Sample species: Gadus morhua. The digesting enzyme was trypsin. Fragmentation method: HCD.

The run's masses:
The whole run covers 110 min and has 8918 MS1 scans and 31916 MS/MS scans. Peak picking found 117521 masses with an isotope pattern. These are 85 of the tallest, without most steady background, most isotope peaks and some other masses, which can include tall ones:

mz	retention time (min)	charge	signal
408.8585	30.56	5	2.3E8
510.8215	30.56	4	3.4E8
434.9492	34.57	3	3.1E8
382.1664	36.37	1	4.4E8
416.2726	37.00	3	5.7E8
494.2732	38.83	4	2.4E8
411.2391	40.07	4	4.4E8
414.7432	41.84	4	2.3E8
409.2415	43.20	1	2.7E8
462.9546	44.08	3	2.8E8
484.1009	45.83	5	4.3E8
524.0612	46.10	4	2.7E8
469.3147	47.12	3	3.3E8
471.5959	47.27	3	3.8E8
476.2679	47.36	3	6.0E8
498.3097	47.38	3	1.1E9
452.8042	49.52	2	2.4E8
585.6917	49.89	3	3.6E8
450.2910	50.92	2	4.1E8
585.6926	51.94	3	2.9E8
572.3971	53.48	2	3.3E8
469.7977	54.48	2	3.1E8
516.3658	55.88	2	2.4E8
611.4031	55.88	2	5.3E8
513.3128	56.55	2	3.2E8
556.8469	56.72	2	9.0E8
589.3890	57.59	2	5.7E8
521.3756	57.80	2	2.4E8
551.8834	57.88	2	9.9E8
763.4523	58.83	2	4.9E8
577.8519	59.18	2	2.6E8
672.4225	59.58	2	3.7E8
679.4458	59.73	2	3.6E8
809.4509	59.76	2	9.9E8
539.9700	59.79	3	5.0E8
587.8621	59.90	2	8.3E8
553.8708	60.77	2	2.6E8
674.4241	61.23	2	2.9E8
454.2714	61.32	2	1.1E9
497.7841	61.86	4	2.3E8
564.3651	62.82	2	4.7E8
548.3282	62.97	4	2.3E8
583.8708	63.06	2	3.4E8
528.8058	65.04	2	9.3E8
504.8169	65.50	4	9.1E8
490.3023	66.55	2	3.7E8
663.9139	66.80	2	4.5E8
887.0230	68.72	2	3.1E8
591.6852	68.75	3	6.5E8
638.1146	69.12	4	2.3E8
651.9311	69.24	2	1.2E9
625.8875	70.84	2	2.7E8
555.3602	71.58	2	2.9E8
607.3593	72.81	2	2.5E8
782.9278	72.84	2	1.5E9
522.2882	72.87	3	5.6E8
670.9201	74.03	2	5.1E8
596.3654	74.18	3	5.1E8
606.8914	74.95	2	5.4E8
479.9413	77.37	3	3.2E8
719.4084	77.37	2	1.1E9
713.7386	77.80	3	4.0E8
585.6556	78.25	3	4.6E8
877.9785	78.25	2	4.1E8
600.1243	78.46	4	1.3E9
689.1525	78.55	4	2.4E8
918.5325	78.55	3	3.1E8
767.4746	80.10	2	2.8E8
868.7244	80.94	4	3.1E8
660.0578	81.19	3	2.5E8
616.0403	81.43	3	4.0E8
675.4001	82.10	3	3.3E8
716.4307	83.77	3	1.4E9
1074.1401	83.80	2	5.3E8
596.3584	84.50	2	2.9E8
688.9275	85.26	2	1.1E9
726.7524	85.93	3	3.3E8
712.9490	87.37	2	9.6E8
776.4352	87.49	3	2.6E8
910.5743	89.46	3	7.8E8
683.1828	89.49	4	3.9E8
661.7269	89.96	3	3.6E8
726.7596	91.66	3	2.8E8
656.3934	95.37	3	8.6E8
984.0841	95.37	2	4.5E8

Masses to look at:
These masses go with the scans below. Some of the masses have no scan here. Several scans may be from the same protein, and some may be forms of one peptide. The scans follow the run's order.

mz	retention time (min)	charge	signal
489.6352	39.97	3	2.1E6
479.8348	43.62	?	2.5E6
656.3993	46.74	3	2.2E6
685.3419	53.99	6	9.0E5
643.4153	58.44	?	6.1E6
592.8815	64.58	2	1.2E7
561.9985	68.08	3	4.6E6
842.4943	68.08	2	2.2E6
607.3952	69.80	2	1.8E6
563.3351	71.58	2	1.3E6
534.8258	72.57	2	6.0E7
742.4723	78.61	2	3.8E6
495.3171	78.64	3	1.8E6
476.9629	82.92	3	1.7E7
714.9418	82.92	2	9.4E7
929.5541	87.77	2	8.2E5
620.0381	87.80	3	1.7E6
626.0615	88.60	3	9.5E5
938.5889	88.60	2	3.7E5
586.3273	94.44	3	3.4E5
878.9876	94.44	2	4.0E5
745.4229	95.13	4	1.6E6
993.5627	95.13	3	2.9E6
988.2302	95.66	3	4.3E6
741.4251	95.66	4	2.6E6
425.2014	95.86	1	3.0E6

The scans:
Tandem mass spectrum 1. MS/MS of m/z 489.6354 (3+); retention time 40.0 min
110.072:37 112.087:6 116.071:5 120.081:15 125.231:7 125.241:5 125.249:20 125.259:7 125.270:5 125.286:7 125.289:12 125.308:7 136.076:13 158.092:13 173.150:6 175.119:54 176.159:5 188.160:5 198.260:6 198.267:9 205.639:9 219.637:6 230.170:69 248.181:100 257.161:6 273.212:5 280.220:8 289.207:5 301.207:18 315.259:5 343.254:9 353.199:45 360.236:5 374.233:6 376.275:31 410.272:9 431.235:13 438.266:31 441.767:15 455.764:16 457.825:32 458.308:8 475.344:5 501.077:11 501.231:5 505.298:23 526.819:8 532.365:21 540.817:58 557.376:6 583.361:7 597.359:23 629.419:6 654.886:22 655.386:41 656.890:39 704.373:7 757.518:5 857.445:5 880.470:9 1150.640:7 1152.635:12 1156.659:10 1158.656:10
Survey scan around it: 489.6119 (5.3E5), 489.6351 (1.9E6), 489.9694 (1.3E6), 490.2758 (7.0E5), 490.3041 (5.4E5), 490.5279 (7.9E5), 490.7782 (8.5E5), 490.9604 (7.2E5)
Top hit: [TMT6plex]-K[TMT6plex]C[Carbamidomethyl]YVALVR - 99%
Source protein: Annexin (anxa13, A0A8C4ZML9)
Fragment annotation:
y1+ 175.119
y4+ 458.308
y5+ 557.376
y7+ 880.470
b2++ 374.233
b3++ 455.764
b4++ 505.298
b5++ 540.817
b6++ 597.359
y1-NH3+ 158.092
y2-NH3+ 257.161
imm(R-NH3) 112.087
imm(Y) 136.076
cleaved tag 230.170

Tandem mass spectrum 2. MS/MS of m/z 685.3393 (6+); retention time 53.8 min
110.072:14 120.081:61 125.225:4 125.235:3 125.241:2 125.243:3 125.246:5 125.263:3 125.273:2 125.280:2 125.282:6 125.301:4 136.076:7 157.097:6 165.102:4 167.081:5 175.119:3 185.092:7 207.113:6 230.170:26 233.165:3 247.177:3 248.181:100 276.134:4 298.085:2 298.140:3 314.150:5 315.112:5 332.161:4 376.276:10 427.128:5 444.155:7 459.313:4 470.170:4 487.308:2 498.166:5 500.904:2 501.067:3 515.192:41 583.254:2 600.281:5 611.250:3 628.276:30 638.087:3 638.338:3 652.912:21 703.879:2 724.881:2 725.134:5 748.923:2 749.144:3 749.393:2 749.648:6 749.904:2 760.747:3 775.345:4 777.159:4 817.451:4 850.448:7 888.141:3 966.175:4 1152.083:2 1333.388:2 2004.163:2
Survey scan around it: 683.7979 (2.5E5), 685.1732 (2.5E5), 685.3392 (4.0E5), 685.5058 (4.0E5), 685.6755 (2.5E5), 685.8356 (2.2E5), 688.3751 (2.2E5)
Top hit: unassigned

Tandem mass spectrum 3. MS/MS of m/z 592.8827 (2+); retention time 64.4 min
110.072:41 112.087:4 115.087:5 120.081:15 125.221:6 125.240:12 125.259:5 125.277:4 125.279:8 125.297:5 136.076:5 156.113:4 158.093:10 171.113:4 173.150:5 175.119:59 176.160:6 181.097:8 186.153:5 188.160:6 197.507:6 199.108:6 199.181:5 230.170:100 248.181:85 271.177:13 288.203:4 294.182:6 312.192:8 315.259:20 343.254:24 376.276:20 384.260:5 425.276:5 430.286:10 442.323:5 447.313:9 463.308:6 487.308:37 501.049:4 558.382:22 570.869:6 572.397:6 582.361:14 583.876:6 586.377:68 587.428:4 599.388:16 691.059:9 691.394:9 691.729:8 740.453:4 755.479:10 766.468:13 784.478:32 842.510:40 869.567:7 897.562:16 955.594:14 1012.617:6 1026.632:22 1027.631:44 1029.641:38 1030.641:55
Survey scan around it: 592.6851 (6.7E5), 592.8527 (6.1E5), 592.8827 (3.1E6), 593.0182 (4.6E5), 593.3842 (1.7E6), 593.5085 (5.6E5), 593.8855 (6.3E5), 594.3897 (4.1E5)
Top hit: [TMT6plex]-LSGVPTLLR - 99%
Source protein: Thioredoxin domain-containing protein 17 (A0A8C5ASW3)
Fragment annotation:
y1+ 175.119
y2+ 288.203
y5+ 599.388
y7+ 755.479
y8+ 842.510
b1+ 343.254
b2+ 430.286
b3+ 487.308
b4+ 586.377
b6+ 784.478
b7+ 897.562
y1-NH3+ 158.093
y2-NH3+ 271.177
y3-NH3+ 384.260
y5-NH3+ 582.361
b6-H2O+ 766.468
a1+ 315.259
a4+ 558.382
a7+ 869.567
prec-H2O++ 583.876
int. PTL-H2O 294.182
int. PTL 312.192
int. PTLL 425.276
imm(R-NH3) 112.087
cleaved tag 230.170

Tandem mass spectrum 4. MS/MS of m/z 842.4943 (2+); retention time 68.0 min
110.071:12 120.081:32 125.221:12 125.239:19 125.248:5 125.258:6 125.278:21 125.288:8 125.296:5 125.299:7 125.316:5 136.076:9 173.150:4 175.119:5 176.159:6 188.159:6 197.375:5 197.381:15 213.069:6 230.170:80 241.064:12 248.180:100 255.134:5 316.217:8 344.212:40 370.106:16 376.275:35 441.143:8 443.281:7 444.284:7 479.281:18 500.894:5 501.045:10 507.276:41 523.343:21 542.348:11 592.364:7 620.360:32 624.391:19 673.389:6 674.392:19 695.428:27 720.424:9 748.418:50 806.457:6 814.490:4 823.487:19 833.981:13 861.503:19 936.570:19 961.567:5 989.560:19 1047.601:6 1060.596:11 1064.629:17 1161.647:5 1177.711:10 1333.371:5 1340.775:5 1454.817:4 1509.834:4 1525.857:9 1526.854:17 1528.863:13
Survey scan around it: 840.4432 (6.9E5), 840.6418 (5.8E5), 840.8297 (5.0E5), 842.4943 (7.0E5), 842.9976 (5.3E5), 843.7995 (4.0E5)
Top hit: [TMT6plex]-NYLQLQATFK[TMT6plex] - 99%
Source protein: Annexin (anxa13, A0A8C4ZML9)
Fragment annotation:
y1+ 376.275
y2+ 523.343
y3+ 624.391
y4+ 695.428
y5+ 823.487
y6+ 936.570
y7+ 1064.629
y8+ 1177.711
y9+ 1340.775
b1+ 344.212
b2+ 507.276
b3+ 620.360
b4+ 748.418
b5+ 861.503
b6+ 989.560
b7+ 1060.596
b8+ 1161.647
y5-NH3+ 806.457
y7-NH3+ 1047.601
a1+ 316.217
a2+ 479.281
a3+ 592.364
a4+ 720.424
a6+ 961.567
prec-NH3++ 833.981
imm(F) 120.081
imm(Y) 136.076
cleaved tag 230.170

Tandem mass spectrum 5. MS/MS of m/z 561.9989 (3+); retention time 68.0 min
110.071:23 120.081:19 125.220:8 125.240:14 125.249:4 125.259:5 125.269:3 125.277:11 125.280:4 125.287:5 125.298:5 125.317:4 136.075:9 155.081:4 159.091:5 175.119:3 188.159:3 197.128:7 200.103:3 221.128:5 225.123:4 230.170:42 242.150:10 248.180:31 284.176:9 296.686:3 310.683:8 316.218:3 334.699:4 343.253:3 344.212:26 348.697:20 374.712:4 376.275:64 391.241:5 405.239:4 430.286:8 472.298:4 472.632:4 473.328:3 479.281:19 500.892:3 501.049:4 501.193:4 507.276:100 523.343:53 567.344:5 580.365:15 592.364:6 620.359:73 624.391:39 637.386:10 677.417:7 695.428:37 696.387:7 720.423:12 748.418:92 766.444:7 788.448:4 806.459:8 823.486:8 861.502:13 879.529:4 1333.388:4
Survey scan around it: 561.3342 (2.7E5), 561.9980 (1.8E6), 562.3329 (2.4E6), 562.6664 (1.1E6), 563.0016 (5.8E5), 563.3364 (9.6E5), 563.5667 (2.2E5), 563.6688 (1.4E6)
The same neutral mass as scan 4, in a different charge state and at about the same time. Recurring here: scan 4's b3+, b4+, b5+, y1+, y2+, y3+, y4+ and y5+.
Top hit: [TMT6plex]-NYLQLQATFK[TMT6plex] - 99%
Source protein: Annexin (anxa13, A0A8C4ZML9)
Fragment annotation:
y1+ 376.275
y2+ 523.343
y3+ 624.391
y4+ 695.428
y5+ 823.486
b1+ 344.212
b2+ 507.276
b3+ 620.359
b4+ 748.418
b5+ 861.502
y4-H2O+ 677.417
y5-NH3+ 806.459
a1+ 316.218
a2+ 479.281
a3+ 592.364
a4+ 720.423
int. QA 200.103
int. LQ 242.150
imm(F) 120.081
imm(Y) 136.075
cleaved tag 230.170

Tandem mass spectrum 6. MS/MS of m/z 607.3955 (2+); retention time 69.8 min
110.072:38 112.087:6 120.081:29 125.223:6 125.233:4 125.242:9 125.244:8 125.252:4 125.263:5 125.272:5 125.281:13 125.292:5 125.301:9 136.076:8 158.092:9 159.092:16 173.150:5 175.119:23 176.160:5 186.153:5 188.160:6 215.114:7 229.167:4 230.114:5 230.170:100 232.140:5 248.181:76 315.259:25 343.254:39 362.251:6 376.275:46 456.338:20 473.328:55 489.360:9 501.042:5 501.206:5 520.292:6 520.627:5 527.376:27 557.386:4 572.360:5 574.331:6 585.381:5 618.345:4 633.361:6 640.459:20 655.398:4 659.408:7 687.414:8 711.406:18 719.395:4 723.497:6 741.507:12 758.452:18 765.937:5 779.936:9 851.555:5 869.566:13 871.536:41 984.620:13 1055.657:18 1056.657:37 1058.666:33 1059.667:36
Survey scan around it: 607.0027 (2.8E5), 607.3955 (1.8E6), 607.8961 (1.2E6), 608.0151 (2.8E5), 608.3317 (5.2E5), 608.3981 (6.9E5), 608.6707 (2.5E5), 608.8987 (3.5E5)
Top hit: [TMT6plex]-ILALTQIGR - 99%
Source protein: 26S proteasome non-ATPase regulatory subunit 5 (A0A8C4ZMC8)
Fragment annotation:
y1+ 175.119
y2+ 232.140
y5+ 574.331
y6+ 687.414
y7+ 758.452
y8+ 871.536
b1+ 343.254
b2+ 456.338
b3+ 527.376
b4+ 640.459
b5+ 741.507
b6+ 869.566
y1-NH3+ 158.092
y2-NH3+ 215.114
b5-H2O+ 723.497
b6-H2O+ 851.555
a1+ 315.259
imm(R-NH3) 112.087
cleaved tag 230.170

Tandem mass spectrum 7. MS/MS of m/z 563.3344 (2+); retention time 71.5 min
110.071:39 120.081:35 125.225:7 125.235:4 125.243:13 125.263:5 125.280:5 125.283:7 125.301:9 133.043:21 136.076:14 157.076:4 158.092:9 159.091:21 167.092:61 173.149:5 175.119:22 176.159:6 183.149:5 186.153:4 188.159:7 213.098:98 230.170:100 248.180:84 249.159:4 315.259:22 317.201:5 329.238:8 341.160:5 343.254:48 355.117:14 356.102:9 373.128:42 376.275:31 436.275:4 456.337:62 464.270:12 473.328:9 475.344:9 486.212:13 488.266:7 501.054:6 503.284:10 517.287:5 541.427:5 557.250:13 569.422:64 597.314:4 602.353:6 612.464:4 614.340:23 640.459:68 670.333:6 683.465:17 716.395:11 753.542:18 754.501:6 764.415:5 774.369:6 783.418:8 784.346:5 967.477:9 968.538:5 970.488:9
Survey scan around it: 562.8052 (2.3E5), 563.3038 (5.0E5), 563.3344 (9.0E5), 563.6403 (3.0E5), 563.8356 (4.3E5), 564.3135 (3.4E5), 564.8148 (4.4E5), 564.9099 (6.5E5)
Top hit: [TMT6plex]-LLLALC[Carbamidomethyl]H[Carbamidomethyl] - 90%
Source protein: Annexin (anxa13, A0A8C4ZML9)
Fragment annotation:
y1+ 213.098
y2+ 373.128
y3+ 486.212
y4+ 557.250
y5+ 670.333
y6+ 783.418
b1+ 343.254
b2+ 456.337
b3+ 569.422
b4+ 640.459
b5+ 753.542
y2-H2O+ 355.117
a1+ 315.259
a3+ 541.427
a4+ 612.464
imm(H) 110.071
imm(C(cam)) 133.043
cleaved tag 230.170

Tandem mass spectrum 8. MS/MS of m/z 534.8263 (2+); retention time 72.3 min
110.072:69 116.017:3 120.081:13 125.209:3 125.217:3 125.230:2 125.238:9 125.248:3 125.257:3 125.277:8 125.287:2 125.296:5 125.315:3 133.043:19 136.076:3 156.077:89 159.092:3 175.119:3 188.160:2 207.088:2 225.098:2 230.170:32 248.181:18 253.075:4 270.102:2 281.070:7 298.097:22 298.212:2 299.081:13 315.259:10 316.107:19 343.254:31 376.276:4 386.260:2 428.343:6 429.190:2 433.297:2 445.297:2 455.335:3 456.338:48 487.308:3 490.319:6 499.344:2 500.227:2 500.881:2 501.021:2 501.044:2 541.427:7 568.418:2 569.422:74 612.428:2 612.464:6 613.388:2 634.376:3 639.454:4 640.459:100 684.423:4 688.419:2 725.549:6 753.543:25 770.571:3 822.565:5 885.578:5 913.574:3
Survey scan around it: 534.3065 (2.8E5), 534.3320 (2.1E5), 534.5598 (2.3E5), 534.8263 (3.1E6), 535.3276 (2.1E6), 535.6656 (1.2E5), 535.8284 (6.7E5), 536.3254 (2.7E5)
Compared with scan 7, this peptide measures about 57.02 Da lighter. Recurring here: scan 7's b1+, b2+, b3+, b4+ and b5+. Moved by the same mass: that scan's y1+ to 156.077, y2+ to 316.107, y3+ to 429.190, y4+ to 500.227.
Top hit: [TMT6plex]-LLLALC[Carbamidomethyl]H - 99%
Source protein: Annexin (anxa13, A0A8C4ZML9)
Fragment annotation:
y1+ 156.077
y2+ 316.107
y3+ 429.190
y4+ 500.227
b1+ 343.254
b2+ 456.338
b3+ 569.422
b4+ 640.459
b5+ 753.543
b6+ 913.574
y2-H2O+ 298.097
a1+ 315.259
a2+ 428.343
a3+ 541.427
a4+ 612.464
a5+ 725.549
a6+ 885.578
int. LLA 298.212
imm(H) 110.072
imm(C(cam)) 133.043
cleaved tag 230.170

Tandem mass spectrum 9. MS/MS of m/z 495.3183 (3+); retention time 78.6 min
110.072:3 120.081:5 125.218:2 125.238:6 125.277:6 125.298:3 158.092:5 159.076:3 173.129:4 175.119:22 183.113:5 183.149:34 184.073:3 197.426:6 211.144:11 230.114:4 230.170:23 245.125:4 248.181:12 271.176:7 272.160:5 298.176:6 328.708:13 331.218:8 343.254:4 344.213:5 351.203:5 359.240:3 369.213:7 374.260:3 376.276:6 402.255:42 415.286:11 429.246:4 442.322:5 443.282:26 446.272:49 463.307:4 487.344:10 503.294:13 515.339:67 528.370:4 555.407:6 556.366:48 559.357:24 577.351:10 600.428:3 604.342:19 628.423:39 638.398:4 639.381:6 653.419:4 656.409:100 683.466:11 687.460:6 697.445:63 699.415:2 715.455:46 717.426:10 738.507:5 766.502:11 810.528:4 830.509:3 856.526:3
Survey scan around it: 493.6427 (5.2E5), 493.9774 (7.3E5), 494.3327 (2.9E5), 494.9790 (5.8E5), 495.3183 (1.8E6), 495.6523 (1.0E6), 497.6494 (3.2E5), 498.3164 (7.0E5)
Top hit: [TMT6plex]-TAILSIPISALR - 99%
Source protein: 26S proteasome non-ATPase regulatory subunit 5 (A0A8C4ZMC8)
Fragment annotation:
y1+ 175.119
y3+ 359.240
y4+ 446.272
y5+ 559.357
y6+ 656.409
y6++ 328.708
y8+ 856.526
b1+ 331.218
b2+ 402.255
b3+ 515.339
b4+ 628.423
b5+ 715.455
y1-NH3+ 158.092
y2-NH3+ 271.176
y4-NH3+ 429.246
y6-H2O+ 638.398
y6-NH3+ 639.381
b5-H2O+ 697.445
b6-H2O+ 810.528
a2+ 374.260
a3+ 487.344
a4+ 600.428
a5+ 687.460
int. SA 159.076
int. IP-CO 183.149
int. IP 211.144
int. ISA 272.160
int. SIP 298.176
int. PISA 369.213
cleaved tag 230.170

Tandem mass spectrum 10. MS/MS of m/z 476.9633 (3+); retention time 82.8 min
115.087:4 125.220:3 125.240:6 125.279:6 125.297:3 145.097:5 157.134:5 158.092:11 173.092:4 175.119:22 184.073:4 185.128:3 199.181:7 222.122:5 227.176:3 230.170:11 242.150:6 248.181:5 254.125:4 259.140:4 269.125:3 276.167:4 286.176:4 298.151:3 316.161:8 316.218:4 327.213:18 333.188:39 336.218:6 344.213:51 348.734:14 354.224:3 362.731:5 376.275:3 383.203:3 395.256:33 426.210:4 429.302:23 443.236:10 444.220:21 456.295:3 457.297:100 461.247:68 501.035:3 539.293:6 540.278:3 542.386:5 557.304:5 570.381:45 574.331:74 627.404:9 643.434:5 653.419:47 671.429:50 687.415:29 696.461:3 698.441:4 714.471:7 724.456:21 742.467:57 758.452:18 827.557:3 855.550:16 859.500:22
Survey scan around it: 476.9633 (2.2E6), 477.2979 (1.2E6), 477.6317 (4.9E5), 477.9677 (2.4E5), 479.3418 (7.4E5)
Top hit: [TMT6plex]-NLLTALLQGTR - 99%
Source protein: Annexin (anxa13, A0A8C4ZML9)
Fragment annotation:
y1+ 175.119
y2+ 276.167
y3+ 333.188
y4+ 461.247
y5+ 574.331
y6+ 687.415
y7+ 758.452
y8+ 859.500
b1+ 344.213
b2+ 457.297
b3+ 570.381
b4+ 671.429
b5+ 742.467
b6+ 855.550
y1-NH3+ 158.092
y2-NH3+ 259.140
y3-NH3+ 316.161
y4-H2O+ 443.236
y4-NH3+ 444.220
y4-H2O++ 222.122
y5-NH3+ 557.304
b4-H2O+ 653.419
b5-H2O+ 724.456
a1+ 316.218
a2+ 429.302
a3+ 542.386
a4+ 643.434
a5+ 714.471
a6+ 827.557
int. TA-CO 145.097
int. AL-CO 157.134
int. TA 173.092
int. AL 185.128
int. LL-CO 199.181
int. LL 227.176
int. LQ 242.150
int. LTA 286.176
cleaved tag 230.170

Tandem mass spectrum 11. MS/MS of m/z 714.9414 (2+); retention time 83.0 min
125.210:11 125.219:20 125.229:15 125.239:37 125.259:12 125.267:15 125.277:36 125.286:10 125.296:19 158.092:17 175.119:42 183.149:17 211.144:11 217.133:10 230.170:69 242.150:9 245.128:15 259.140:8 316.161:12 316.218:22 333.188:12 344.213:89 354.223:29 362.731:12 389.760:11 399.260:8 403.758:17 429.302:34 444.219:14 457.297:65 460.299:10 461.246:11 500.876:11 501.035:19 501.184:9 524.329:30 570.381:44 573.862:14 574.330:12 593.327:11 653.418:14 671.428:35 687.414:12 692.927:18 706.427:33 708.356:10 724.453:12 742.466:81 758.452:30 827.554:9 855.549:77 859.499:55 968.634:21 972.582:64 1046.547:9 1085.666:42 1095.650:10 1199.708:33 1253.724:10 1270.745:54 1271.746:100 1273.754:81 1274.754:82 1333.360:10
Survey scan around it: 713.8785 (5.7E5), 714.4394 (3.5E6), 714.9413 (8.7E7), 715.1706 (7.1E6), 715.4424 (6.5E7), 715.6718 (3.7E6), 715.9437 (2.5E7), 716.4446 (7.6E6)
The same neutral mass as scan 10, in a different charge state and at about the same time. The peaks in common include scan 10's b6+, y1+, y3+, y4+, y5+, y6+, y7+ and y8+.
Top hit: [TMT6plex]-NLLTALLQGTR - 99%
Source protein: Annexin (anxa13, A0A8C4ZML9)
Fragment annotation:
y1+ 175.119
y3+ 333.188
y4+ 461.246
y5+ 574.330
y6+ 687.414
y7+ 758.452
y8+ 859.499
y9+ 972.582
y10+ 1085.666
b1+ 344.213
b2+ 457.297
b3+ 570.381
b4+ 671.428
b5+ 742.466
b6+ 855.549
b7+ 968.634
y1-NH3+ 158.092
y2-NH3+ 259.140
y3-NH3+ 316.161
y4-NH3+ 444.219
b4-H2O+ 653.418
b5-H2O+ 724.453
a1+ 316.218
a2+ 429.302
a6+ 827.554
prec-NH3++ 706.427
int. LQ 242.150
int. LLTA 399.260
cleaved tag 230.170

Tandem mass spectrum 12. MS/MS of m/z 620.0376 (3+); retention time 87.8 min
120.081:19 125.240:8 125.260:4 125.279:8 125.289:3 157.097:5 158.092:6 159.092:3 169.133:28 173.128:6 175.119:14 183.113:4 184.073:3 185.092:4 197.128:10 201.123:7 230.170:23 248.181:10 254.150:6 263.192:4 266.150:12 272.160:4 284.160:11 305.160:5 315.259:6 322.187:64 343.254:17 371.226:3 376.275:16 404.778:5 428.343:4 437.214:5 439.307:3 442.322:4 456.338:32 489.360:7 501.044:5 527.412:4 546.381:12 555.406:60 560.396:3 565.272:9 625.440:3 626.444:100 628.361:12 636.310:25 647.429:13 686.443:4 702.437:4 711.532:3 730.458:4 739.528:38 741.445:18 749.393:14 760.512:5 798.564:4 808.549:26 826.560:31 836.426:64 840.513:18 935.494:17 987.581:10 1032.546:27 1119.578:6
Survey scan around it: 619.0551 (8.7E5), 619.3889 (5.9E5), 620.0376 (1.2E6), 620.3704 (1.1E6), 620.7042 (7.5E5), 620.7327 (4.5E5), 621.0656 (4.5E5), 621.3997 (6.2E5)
Top hit: [TMT6plex]-LLVALSPVSLAQDFR - 99%
Source protein: 26S proteasome non-ATPase regulatory subunit 5 (A0A8C4ZMC8)
Fragment annotation:
y1+ 175.119
y2+ 322.187
y3+ 437.214
y4+ 565.272
y5+ 636.310
y6+ 749.393
y7+ 836.426
y8+ 935.494
y9+ 1032.546
y10+ 1119.578
b1+ 343.254
b2+ 456.338
b3+ 555.406
b4+ 626.444
b5+ 739.528
b6+ 826.560
y1-NH3+ 158.092
y2-NH3+ 305.160
b6-H2O+ 808.549
a1+ 315.259
a2+ 428.343
a3+ 527.412
a5+ 711.532
a6+ 798.564
int. SP-CO 157.097
int. PV-CO 169.133
int. LS-CO 173.128
int. LS-H2O 183.113
int. SP 185.092
int. PV 197.128
int. LS 201.123
int. ALS-H2O 254.150
int. SPV-H2O 266.150
int. ALS 272.160
int. SPV 284.160
int. VALS 371.226
imm(F) 120.081
cleaved tag 230.170
Probable co-eluting peptide: [TMT6plex]-INGNLVFLITGIK[TMT6plex], 3+, precursor 620.73. Ions: y1+ 376.275, y2+ 489.360, y3+ 546.381, b4+ 628.361, y4+ 647.429, b5+ 741.445, y5+ 760.512, b6+ 840.513, b7+ 987.581

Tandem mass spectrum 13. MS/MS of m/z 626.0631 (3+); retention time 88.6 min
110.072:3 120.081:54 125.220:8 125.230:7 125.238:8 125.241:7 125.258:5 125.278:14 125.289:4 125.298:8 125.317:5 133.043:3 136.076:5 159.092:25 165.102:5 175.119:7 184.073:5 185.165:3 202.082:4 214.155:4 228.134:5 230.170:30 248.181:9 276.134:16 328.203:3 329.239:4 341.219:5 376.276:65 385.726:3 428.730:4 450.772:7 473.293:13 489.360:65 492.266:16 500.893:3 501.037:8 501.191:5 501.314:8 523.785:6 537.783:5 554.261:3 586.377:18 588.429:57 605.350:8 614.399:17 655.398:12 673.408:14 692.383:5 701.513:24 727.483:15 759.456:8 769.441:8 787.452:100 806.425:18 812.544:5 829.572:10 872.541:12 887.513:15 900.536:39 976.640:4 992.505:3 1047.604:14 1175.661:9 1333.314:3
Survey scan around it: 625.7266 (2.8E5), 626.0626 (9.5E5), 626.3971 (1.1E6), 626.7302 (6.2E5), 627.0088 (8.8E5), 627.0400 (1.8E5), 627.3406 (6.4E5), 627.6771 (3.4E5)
Top hit: [TMT6plex]-VGSLSNIFQIVLK[TMT6plex] - 99%
Source protein: Bactericidal permeability-increasing protein (BPI/LBP, Q7T3Q9)
Fragment annotation:
y1+ 376.276
y2+ 489.360
y3+ 588.429
y4+ 701.513
y5+ 829.572
y6+ 976.640
b1+ 329.239
b3+ 473.293
b4+ 586.377
b5+ 673.408
b6+ 787.452
b7+ 900.536
b8+ 1047.604
b9+ 1175.661
y5-NH3+ 812.544
b5-H2O+ 655.398
b6-H2O+ 769.441
a6+ 759.456
a7+ 872.541
int. SN-H2O 184.073
int. SN 202.082
int. NI 228.134
int. FQ 276.134
int. QIV 341.219
imm(F) 120.081
cleaved tag 230.170

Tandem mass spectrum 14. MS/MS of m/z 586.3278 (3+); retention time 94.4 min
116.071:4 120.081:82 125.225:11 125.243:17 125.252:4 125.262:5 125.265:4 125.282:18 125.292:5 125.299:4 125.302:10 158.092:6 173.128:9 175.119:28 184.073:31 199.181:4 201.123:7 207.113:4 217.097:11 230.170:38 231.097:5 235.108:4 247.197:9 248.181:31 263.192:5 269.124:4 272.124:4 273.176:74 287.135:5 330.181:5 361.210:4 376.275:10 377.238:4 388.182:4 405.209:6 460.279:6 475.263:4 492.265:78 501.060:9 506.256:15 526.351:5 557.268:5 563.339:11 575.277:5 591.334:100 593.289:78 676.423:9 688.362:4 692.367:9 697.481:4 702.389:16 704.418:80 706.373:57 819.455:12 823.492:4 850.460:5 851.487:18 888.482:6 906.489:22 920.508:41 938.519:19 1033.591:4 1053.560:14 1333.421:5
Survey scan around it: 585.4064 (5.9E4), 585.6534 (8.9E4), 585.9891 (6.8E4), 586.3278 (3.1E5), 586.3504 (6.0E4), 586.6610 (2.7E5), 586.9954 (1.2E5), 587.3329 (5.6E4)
Top hit: [TMT6plex]-FDVIFSLLSTTER - 99%
Source protein: 26S proteasome non-ATPase regulatory subunit 5 (A0A8C4ZMC8)
Fragment annotation:
y1+ 175.119
y3+ 405.209
y4+ 506.256
y5+ 593.289
y6+ 706.373
y7+ 819.455
y8+ 906.489
y9+ 1053.560
b1+ 377.238
b2+ 492.265
b3+ 591.334
b4+ 704.418
b5+ 851.487
b6+ 938.519
y1-NH3+ 158.092
y2-NH3+ 287.135
y3-NH3+ 388.182
y5-H2O+ 575.277
y6-H2O+ 688.362
y8-H2O+ 888.482
b6-H2O+ 920.508
b7-H2O+ 1033.591
a3+ 563.339
a4+ 676.423
a5+ 823.492
int. SL-CO 173.128
int. SL 201.123
int. FS-CO 207.113
int. FS-H2O 217.097
int. TE 231.097
int. FS 235.108
imm(F) 120.081
cleaved tag 230.170

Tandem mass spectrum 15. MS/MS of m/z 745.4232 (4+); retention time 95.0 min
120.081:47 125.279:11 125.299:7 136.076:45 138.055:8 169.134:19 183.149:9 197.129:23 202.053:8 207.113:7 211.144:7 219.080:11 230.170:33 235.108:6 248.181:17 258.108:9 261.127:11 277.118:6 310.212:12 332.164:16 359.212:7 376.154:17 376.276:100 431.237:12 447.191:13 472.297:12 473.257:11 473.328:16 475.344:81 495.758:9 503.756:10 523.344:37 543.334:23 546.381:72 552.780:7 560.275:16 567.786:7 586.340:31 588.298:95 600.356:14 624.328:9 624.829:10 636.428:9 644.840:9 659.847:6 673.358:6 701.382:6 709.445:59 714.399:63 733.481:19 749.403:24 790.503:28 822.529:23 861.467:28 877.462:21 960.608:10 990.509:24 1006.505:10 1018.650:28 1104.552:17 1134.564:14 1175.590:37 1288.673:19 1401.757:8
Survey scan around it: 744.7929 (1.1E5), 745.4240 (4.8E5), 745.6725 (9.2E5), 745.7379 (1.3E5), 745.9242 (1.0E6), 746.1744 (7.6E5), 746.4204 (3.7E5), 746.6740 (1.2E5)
Top hit: [TMT6plex]-ELAGNFENAILAM[Oxidation]LDLPVIYAVK[TMT6plex] - 99%
Source protein: Annexin (anxa13, A0A8C4ZML9)
Fragment annotation:
y1+ 376.276
y2+ 475.344
y3+ 546.381
y4+ 709.445
y5+ 822.529
y7+ 1018.650
b1+ 359.212
b2+ 472.297
b3+ 543.334
b4+ 600.356
b5+ 714.399
b6+ 861.467
b7+ 990.509
b8+ 1104.552
b9+ 1175.590
b10+ 1288.673
b11+ 1401.757
int. PV-CO 169.134
int. LP-CO 183.149
int. PV 197.129
int. YA-CO 207.113
int. LP 211.144
int. AM[Oxidation] 219.080
int. YA 235.108
int. M[Oxidation]L 261.127
int. FE 277.118
int. LPV 310.212
int. LAM[Oxidation] 332.164
int. M[Oxidation]LD 376.154
int. AM[Oxidation]LD 447.191
imm(F) 120.081
imm(Y) 136.076
cleaved tag 230.170

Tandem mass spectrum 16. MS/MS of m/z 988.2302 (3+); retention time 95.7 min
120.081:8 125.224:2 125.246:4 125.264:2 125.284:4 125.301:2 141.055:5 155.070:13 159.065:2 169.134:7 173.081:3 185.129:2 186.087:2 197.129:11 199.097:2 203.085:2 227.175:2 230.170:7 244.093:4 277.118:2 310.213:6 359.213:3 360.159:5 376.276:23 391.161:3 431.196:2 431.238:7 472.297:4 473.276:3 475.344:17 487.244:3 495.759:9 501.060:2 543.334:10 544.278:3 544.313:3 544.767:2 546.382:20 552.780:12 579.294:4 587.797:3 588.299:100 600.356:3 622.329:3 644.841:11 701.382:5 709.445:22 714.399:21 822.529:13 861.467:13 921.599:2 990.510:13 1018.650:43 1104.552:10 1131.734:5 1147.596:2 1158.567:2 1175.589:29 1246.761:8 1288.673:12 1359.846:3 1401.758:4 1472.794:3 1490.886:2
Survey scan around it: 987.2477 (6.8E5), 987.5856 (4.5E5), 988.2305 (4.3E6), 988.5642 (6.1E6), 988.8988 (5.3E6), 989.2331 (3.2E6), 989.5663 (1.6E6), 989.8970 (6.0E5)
Against scan 15, this peptide measures about 15.99 Da lighter. Recurring here: scan 15's b10+, b11+, y1+, y2+, y3+, y4+, y5+ and y7+.
Top hit: [TMT6plex]-ELAGNFENAILAMLDLPVIYAVK[TMT6plex] - 99%
Source protein: Annexin (anxa13, A0A8C4ZML9)
Fragment annotation:
y1+ 376.276
y2+ 475.344
y3+ 546.382
y4+ 709.445
y5+ 822.529
y6+ 921.599
y7+ 1018.650
y8+ 1131.734
y9+ 1246.761
y10+ 1359.846
y11+ 1490.886
b1+ 359.213
b2+ 472.297
b3+ 543.334
b4+ 600.356
b5+ 714.399
b6+ 861.467
b7+ 990.510
b8+ 1104.552
b9+ 1175.589
b10+ 1288.673
b11+ 1401.758
b12+ 1472.794
b9-NH3+ 1158.567
a9+ 1147.596
int. PV-CO 169.134
int. LA 185.129
int. NA 186.087
int. PV 197.129
int. AM 203.085
int. IL 227.175
int. EN 244.093
int. FE 277.118
int. LPV 310.213
int. MLD 360.159
int. NFE 391.161
int. AMLD 431.196
int. PVIY 473.276
int. PVIYA 544.313
imm(F) 120.081
cleaved tag 230.170

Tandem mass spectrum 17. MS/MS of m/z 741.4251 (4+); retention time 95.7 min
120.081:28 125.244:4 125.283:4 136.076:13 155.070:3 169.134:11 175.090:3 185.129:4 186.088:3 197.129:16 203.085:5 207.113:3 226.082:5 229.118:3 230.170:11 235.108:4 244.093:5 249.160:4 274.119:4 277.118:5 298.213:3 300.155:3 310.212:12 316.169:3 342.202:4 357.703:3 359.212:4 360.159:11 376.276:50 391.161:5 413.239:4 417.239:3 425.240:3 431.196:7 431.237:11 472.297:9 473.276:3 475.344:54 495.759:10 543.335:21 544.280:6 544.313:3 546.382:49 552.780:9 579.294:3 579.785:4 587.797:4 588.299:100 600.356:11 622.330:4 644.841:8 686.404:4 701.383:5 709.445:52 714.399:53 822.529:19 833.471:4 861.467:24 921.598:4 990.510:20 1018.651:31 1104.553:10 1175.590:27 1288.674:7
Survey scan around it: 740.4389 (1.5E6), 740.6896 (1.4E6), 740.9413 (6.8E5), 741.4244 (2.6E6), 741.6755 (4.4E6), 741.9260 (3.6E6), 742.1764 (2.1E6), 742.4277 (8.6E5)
Same neutral mass as scan 16, at another charge and at about the same time. The peaks in common include scan 16's b10+, y1+, y2+, y3+, y4+, y5+, y6+ and y7+.
Top hit: [TMT6plex]-ELAGNFENAILAMLDLPVIYAVK[TMT6plex] - 99%
Source protein: Annexin (anxa13, A0A8C4ZML9)
Fragment annotation:
y1+ 376.276
y2+ 475.344
y3+ 546.382
y4+ 709.445
y5+ 822.529
y6+ 921.598
y7+ 1018.651
b1+ 359.212
b2+ 472.297
b3+ 543.335
b4+ 600.356
b5+ 714.399
b6+ 861.467
b7+ 990.510
b8+ 1104.553
b9+ 1175.590
b10+ 1288.674
a5+ 686.404
a6+ 833.471
int. PV-CO 169.134
int. AM-CO 175.090
int. LA 185.129
int. NA 186.088
int. PV 197.129
int. AM 203.085
int. YA-CO 207.113
int. EN-H2O 226.082
int. LD 229.118
int. YA 235.108
int. EN 244.093
int. FE 277.118
int. AIL 298.213
int. LPV 310.212
int. LAM 316.169
int. LDL 342.202
int. MLD 360.159
int. NFE 391.161
int. DLPV 425.240
int. AMLD 431.196
int. PVIY 473.276
int. PVIYA 544.313
imm(F) 120.081
imm(Y) 136.076
cleaved tag 230.170

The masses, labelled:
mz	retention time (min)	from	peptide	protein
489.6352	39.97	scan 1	[TMT6plex]-K[TMT6plex]C[Carbamidomethyl]YVALVR	anxa13
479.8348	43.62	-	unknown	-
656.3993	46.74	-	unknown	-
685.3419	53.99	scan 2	unknown	-
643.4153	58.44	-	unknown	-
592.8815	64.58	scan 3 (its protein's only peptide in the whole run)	[TMT6plex]-LSGVPTLLR	Thioredoxin domain-containing protein 17 (A0A8C5ASW3) (rests on one peptide)
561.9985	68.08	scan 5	[TMT6plex]-NYLQLQATFK[TMT6plex]	anxa13
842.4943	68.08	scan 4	[TMT6plex]-NYLQLQATFK[TMT6plex]	anxa13
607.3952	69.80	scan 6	[TMT6plex]-ILALTQIGR	26S proteasome non-ATPase regulatory subunit 5 (A0A8C4ZMC8)
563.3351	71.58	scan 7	[TMT6plex]-LLLALC[Carbamidomethyl]H[Carbamidomethyl]	anxa13
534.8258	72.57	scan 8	[TMT6plex]-LLLALC[Carbamidomethyl]H	anxa13
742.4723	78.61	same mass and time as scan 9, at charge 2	[TMT6plex]-TAILSIPISALR	26S proteasome non-ATPase regulatory subunit 5 (A0A8C4ZMC8)
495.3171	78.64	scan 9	[TMT6plex]-TAILSIPISALR	26S proteasome non-ATPase regulatory subunit 5 (A0A8C4ZMC8)
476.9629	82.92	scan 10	[TMT6plex]-NLLTALLQGTR	anxa13
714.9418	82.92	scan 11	[TMT6plex]-NLLTALLQGTR	anxa13
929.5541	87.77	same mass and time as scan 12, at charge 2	[TMT6plex]-LLVALSPVSLAQDFR	26S proteasome non-ATPase regulatory subunit 5 (A0A8C4ZMC8)
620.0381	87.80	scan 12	[TMT6plex]-LLVALSPVSLAQDFR	26S proteasome non-ATPase regulatory subunit 5 (A0A8C4ZMC8)
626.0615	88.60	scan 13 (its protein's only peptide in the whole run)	[TMT6plex]-VGSLSNIFQIVLK[TMT6plex]	BPI/LBP (rests on one peptide)
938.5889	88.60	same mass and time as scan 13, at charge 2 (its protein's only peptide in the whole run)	[TMT6plex]-VGSLSNIFQIVLK[TMT6plex]	BPI/LBP (rests on one peptide)
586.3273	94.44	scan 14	[TMT6plex]-FDVIFSLLSTTER	26S proteasome non-ATPase regulatory subunit 5 (A0A8C4ZMC8)
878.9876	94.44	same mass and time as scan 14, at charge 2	[TMT6plex]-FDVIFSLLSTTER	26S proteasome non-ATPase regulatory subunit 5 (A0A8C4ZMC8)
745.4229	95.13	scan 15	[TMT6plex]-ELAGNFENAILAM[Oxidation]LDLPVIYAVK[TMT6plex]	anxa13
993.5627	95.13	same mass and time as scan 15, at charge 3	[TMT6plex]-ELAGNFENAILAM[Oxidation]LDLPVIYAVK[TMT6plex]	anxa13
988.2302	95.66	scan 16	[TMT6plex]-ELAGNFENAILAMLDLPVIYAVK[TMT6plex]	anxa13
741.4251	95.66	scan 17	[TMT6plex]-ELAGNFENAILAMLDLPVIYAVK[TMT6plex]	anxa13
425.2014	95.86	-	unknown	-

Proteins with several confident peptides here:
- Scans 1, 4, 5, 7, 8, 10, 11, 15, 16 and 17: 5 peptides of Annexin (anxa13, A0A8C4ZML9). These scans cover residues 71-93, 150-160, 201-210, 234-241 and 310-316 of its 316 residues.
- Scans 6, 9, 12 and 14: 4 peptides of 26S proteasome non-ATPase regulatory subunit 5 (A0A8C4ZMC8). These scans cover residues 27-38, 46-58, 71-85 and 101-109 of its 567 residues.